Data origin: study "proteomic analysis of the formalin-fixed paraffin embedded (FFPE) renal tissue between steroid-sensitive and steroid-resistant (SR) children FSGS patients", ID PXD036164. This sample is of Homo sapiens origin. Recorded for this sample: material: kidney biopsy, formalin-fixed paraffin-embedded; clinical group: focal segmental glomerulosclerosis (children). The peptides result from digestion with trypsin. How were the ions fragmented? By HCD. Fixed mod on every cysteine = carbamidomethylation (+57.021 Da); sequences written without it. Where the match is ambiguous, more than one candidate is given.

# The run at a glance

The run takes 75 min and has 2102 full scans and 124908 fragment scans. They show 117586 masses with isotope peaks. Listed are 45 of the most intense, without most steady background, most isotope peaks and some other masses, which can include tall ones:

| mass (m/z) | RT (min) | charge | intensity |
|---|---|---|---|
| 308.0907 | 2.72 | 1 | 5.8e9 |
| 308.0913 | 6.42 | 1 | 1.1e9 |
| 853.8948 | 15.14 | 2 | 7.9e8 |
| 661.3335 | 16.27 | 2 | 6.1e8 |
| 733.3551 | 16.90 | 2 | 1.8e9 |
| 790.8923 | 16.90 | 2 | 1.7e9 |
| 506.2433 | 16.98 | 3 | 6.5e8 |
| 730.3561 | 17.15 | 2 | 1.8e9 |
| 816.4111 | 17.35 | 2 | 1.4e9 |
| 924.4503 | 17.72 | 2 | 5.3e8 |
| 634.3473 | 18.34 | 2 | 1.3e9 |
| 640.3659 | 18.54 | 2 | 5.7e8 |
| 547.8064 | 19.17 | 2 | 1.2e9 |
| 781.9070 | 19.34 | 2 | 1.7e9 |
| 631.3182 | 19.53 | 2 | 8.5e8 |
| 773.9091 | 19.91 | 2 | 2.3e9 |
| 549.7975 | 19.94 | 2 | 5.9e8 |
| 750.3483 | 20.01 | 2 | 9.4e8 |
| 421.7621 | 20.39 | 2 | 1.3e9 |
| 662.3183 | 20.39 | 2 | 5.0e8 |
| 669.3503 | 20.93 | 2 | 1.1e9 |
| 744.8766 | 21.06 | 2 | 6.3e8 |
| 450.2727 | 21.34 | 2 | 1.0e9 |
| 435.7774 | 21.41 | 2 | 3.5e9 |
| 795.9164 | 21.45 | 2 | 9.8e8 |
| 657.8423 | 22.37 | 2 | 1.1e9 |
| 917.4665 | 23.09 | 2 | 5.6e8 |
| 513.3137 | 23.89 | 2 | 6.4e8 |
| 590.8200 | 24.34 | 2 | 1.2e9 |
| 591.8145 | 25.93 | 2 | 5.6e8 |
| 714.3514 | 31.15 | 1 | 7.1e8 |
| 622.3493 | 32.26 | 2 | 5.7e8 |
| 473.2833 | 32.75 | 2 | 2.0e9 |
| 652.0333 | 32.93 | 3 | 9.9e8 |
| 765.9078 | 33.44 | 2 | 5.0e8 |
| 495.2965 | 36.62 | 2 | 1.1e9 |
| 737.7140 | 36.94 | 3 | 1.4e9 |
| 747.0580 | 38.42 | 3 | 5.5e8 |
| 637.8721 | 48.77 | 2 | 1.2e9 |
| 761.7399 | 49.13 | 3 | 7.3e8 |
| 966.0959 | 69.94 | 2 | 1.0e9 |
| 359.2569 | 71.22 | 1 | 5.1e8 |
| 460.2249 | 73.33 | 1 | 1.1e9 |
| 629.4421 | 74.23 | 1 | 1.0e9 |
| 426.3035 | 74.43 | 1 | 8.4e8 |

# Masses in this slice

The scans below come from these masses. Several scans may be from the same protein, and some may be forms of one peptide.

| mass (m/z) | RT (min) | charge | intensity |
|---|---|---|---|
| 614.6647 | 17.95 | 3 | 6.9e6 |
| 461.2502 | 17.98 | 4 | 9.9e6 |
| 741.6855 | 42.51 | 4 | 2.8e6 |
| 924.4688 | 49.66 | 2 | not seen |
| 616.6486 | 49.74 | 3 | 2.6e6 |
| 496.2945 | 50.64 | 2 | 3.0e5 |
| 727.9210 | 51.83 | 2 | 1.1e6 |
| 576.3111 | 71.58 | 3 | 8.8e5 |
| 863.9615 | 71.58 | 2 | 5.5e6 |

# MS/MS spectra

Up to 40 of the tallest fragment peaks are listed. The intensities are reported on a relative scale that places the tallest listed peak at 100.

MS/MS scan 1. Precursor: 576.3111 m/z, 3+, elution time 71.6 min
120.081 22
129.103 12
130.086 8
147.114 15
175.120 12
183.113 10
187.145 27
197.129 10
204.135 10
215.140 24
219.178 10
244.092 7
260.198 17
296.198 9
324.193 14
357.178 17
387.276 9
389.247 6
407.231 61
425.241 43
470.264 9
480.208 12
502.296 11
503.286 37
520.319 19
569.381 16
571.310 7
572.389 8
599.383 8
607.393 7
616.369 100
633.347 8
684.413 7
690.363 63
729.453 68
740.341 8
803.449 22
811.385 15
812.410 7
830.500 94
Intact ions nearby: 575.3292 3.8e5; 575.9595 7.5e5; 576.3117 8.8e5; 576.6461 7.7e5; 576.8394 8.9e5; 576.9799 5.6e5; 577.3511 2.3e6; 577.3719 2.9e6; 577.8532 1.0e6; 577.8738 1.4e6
Interpreted peaks: 175.120 = y1; 387.276 = y3; 480.208 = b5-H2O; 502.296 = y4; 633.347 = y5; 690.363 = y6; 740.341 = b7; 803.449 = y7; 811.385 = b8
Possible identities: {"EPAAEIEALLGMDLVR": 0.99}
Source protein: Secernin-1 (SCRN1, Q12765)

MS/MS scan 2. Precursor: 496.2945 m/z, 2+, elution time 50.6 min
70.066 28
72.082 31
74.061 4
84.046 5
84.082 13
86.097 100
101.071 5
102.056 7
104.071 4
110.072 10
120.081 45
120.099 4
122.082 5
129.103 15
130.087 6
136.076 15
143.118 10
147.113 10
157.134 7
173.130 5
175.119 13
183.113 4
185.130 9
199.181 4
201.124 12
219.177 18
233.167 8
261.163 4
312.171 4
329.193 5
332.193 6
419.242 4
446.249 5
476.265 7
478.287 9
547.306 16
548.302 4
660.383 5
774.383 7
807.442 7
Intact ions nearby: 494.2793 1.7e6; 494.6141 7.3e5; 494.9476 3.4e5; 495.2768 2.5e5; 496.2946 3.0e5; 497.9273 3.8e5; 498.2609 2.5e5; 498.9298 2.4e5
Interpreted peaks: 70.066 = imm(P); 86.097 = imm(L/I); 120.081 = imm(F); 157.134 = a2; 175.119 = y1; 185.130 = b2; 312.171 = y3-NH3; 329.193 = y3; 332.193 = b3; 476.265 = y4; 547.306 = y5; 660.383 = y6; 807.442 = y7
Possible identities: {"LAFLAFPGR": 0.99}
Source protein: Glycolipid transfer protein domain-containing protein 2 (GLTPD2, A6NH11)

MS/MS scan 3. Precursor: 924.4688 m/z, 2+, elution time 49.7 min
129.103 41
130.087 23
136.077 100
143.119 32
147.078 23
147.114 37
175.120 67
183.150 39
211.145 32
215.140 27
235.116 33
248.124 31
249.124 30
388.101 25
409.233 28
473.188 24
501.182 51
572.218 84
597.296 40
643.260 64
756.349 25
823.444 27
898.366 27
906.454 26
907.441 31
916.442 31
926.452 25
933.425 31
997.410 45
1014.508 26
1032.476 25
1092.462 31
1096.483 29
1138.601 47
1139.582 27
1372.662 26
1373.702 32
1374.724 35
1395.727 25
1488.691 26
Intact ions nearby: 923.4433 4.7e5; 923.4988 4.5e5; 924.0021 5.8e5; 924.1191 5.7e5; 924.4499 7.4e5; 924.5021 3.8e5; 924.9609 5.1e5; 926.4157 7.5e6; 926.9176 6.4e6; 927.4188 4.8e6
Interpreted peaks: 136.077 = imm(Y); 175.120 = y1; 409.233 = y3; 597.296 = y5; 823.444 = y7; 1138.601 = y10; 1395.727 = y13
Possible identities: {"MSAYSGITDVIIGMPHR": 0.90}
Source protein: 2-oxoadipate dehydrogenase complex component E1 (DHTKD1, Q96HY7)

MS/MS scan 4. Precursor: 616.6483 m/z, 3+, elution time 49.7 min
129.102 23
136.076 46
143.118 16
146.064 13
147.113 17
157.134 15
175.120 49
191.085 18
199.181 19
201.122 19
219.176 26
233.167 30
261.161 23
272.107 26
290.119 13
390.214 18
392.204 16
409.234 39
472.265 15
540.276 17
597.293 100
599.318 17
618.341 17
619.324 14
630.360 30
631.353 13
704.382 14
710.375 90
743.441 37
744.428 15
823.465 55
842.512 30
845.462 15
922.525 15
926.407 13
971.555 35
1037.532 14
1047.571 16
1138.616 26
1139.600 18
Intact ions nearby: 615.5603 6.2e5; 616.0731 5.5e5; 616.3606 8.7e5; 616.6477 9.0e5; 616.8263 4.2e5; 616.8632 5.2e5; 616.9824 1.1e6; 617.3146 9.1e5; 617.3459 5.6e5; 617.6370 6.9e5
Same neutral mass as scan 3, at another charge and at about the same time. Shared peaks include scan 3's y1, y3, y5 and y10.
Interpreted peaks: 136.076 = imm(Y); 175.120 = y1; 191.085 = a2; 272.107 = b3-H2O; 290.119 = b3; 392.204 = y3-NH3; 409.234 = y3; 540.276 = y4; 597.293 = y5; 710.375 = y6; 823.465 = y7; 922.525 = y8; 926.407 = b9; 1138.616 = y10
Possible identities: {"MSAYSGITDVIIGMPHR": 0.99}
Source protein: 2-oxoadipate dehydrogenase complex component E1 (DHTKD1, Q96HY7)
Likely co-fragmented peptide: LFEVITLSGPR [z=2] - 261.161 = b2; 630.360 = y6; 743.441 = y7; 842.512 = y8; 971.555 = y9

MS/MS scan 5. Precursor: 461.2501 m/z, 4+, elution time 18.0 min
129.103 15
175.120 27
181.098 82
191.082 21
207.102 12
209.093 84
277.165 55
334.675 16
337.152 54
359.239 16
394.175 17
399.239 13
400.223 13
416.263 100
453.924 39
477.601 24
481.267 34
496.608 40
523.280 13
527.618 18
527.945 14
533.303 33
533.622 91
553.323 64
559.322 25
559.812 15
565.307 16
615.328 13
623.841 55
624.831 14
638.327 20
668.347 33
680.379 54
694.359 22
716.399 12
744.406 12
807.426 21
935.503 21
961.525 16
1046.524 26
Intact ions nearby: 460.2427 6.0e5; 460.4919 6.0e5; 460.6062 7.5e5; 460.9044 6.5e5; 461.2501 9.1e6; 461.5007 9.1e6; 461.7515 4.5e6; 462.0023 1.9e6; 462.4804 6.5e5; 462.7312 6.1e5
Interpreted peaks: 175.120 = y1; 209.093 = b2-H2O; 277.165 = y5++; 334.675 = y6++; 337.152 = b3-H2O; 359.239 = y3; 394.175 = b4-H2O; 399.239 = y4-NH3; 416.263 = y4; 453.924 = y12+++; 477.601 = y13+++; 481.267 = y9++; 496.608 = y14+++; 553.323 = y5; 559.322 = y10++; 615.328 = y11-NH3++; 623.841 = y11++; 668.347 = y6; 680.379 = y12++; 744.406 = y14++; 961.525 = y9
Possible identities: {"EPQGALERPPVDHGLAR": 0.99}
Source protein: 2-oxoadipate dehydrogenase complex component E1 (DHTKD1, Q96HY7)

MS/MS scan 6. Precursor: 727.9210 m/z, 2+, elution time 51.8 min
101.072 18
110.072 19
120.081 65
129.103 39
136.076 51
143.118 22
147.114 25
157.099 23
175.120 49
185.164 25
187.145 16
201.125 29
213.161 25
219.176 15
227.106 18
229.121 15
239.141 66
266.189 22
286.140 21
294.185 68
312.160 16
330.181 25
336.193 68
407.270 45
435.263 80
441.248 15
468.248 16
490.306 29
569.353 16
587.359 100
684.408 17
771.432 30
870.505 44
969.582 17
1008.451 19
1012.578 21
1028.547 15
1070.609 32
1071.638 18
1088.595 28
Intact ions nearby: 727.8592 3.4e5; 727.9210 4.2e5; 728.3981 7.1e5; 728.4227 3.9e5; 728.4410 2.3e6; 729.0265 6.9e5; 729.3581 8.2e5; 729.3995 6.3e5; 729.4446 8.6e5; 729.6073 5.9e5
Interpreted peaks: 175.120 = y1; 286.140 = b3; 468.248 = b5-H2O; 569.353 = y5-H2O; 587.359 = y5; 684.408 = y6; 771.432 = b8; 870.505 = y8; 969.582 = y9; 1070.609 = y10
Possible identities: {"GDIVTVVSPALLDR": 0.99}
Source protein: Cadherin-13 (CDH13, P55290)

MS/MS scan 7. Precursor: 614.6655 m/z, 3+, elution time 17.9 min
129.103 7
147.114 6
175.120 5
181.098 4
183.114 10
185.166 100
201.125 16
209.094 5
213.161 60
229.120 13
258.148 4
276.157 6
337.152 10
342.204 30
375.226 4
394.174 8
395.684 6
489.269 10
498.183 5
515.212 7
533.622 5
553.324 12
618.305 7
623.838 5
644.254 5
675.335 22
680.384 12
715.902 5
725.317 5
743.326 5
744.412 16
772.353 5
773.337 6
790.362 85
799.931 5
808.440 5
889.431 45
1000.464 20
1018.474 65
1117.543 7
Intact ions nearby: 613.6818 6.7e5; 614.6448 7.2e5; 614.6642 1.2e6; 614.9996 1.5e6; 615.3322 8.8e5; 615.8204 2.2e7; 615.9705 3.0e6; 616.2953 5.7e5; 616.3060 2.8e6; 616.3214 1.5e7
Same neutral mass as scan 5, at another charge and at about the same time. Shared peaks include scan 5's y1, y5, y11++, y12++ and y14++.
Interpreted peaks: 175.120 = y1; 209.094 = b2-H2O; 337.152 = b3-H2O; 394.174 = b4-H2O; 553.324 = y5; 623.838 = y11++; 680.384 = y12++; 715.902 = y13++; 744.412 = y14++; 799.931 = y15-NH3++; 808.440 = y15++
Possible identities: {"EPQGALERPPVDHGLAR": 0.90}
Source protein: 2-oxoadipate dehydrogenase complex component E1 (DHTKD1, Q96HY7)

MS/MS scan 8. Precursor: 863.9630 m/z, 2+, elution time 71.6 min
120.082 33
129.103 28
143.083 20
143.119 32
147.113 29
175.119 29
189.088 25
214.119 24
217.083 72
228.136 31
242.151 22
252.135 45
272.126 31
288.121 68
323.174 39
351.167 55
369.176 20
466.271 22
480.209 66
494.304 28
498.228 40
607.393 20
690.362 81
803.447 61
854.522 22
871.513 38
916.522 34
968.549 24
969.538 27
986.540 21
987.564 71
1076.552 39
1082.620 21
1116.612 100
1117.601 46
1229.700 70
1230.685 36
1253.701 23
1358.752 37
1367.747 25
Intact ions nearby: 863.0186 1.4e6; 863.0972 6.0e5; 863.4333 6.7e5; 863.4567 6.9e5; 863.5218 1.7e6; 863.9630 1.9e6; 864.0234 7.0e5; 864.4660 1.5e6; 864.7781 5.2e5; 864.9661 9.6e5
Same neutral mass as scan 1, at another charge and at about the same time. Shared peaks include scan 1's y1, y6 and y7.
Interpreted peaks: 143.083 = int. AA; 175.119 = y1; 272.126 = int. AAE; 351.167 = b4-H2O; 369.176 = b4; 480.209 = b5-H2O; 498.228 = b5; 690.362 = y6; 803.447 = y7; 916.522 = y8; 969.538 = y9-H2O; 987.564 = y9; 1076.552 = b11-H2O; 1116.612 = y10; 1229.700 = y11; 1358.752 = y12
Possible identities: {"EPAAEIEALLGMDLVR": 0.99}
Source protein: Secernin-1 (SCRN1, Q12765)

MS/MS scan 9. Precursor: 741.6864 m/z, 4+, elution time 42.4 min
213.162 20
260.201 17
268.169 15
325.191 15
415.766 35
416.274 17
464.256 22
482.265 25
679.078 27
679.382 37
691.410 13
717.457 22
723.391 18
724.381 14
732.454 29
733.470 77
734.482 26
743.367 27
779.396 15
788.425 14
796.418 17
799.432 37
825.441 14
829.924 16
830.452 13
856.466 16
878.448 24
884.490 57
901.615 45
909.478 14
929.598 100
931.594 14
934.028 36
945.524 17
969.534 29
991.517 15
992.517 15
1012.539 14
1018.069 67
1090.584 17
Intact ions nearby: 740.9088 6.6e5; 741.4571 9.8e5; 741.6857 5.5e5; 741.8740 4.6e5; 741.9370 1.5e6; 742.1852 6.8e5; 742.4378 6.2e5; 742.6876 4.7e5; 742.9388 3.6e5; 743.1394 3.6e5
Interpreted peaks: 213.162 = b2; 268.169 = int. VPA; 325.191 = int. PAVG; 415.766 = b8++; 733.470 = b7; 799.432 = y14++; 825.441 = y7; 884.490 = y16++; 929.598 = b9; 934.028 = y17++; 969.534 = y18++; 1018.069 = y19++; 1090.584 = y9
Possible identities: {"LVGRPPLPVPAVGIGTVHLHQHEDILAK": 0.90}
Source protein: 2-oxoadipate dehydrogenase complex component E1 (DHTKD1, Q96HY7)

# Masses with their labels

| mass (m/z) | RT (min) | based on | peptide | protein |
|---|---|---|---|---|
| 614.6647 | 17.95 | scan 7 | EPQGALERPPVDHGLAR | DHTKD1 |
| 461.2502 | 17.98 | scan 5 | EPQGALERPPVDHGLAR | DHTKD1 |
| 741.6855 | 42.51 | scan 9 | LVGRPPLPVPAVGIGTVHLHQHEDILAK | DHTKD1 |
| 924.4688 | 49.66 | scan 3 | MSAYSGITDVIIGMPHR | DHTKD1 |
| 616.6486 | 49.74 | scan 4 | MSAYSGITDVIIGMPHR | DHTKD1 |
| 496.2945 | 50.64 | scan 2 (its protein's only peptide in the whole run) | LAFLAFPGR | GLTPD2 (rests on one peptide) |
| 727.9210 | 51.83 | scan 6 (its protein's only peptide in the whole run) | GDIVTVVSPALLDR | CDH13 (rests on one peptide) |
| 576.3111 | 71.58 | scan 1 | EPAAEIEALLGMDLVR | SCRN1 |
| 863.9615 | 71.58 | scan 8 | EPAAEIEALLGMDLVR | SCRN1 |

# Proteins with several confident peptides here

- Scans 3, 4, 5, 7 and 9: 3 peptides of 2-oxoadipate dehydrogenase complex component E1 (DHTKD1, Q96HY7). These scans cover residues 42-58, 208-224 and 889-916 of its 919 residues.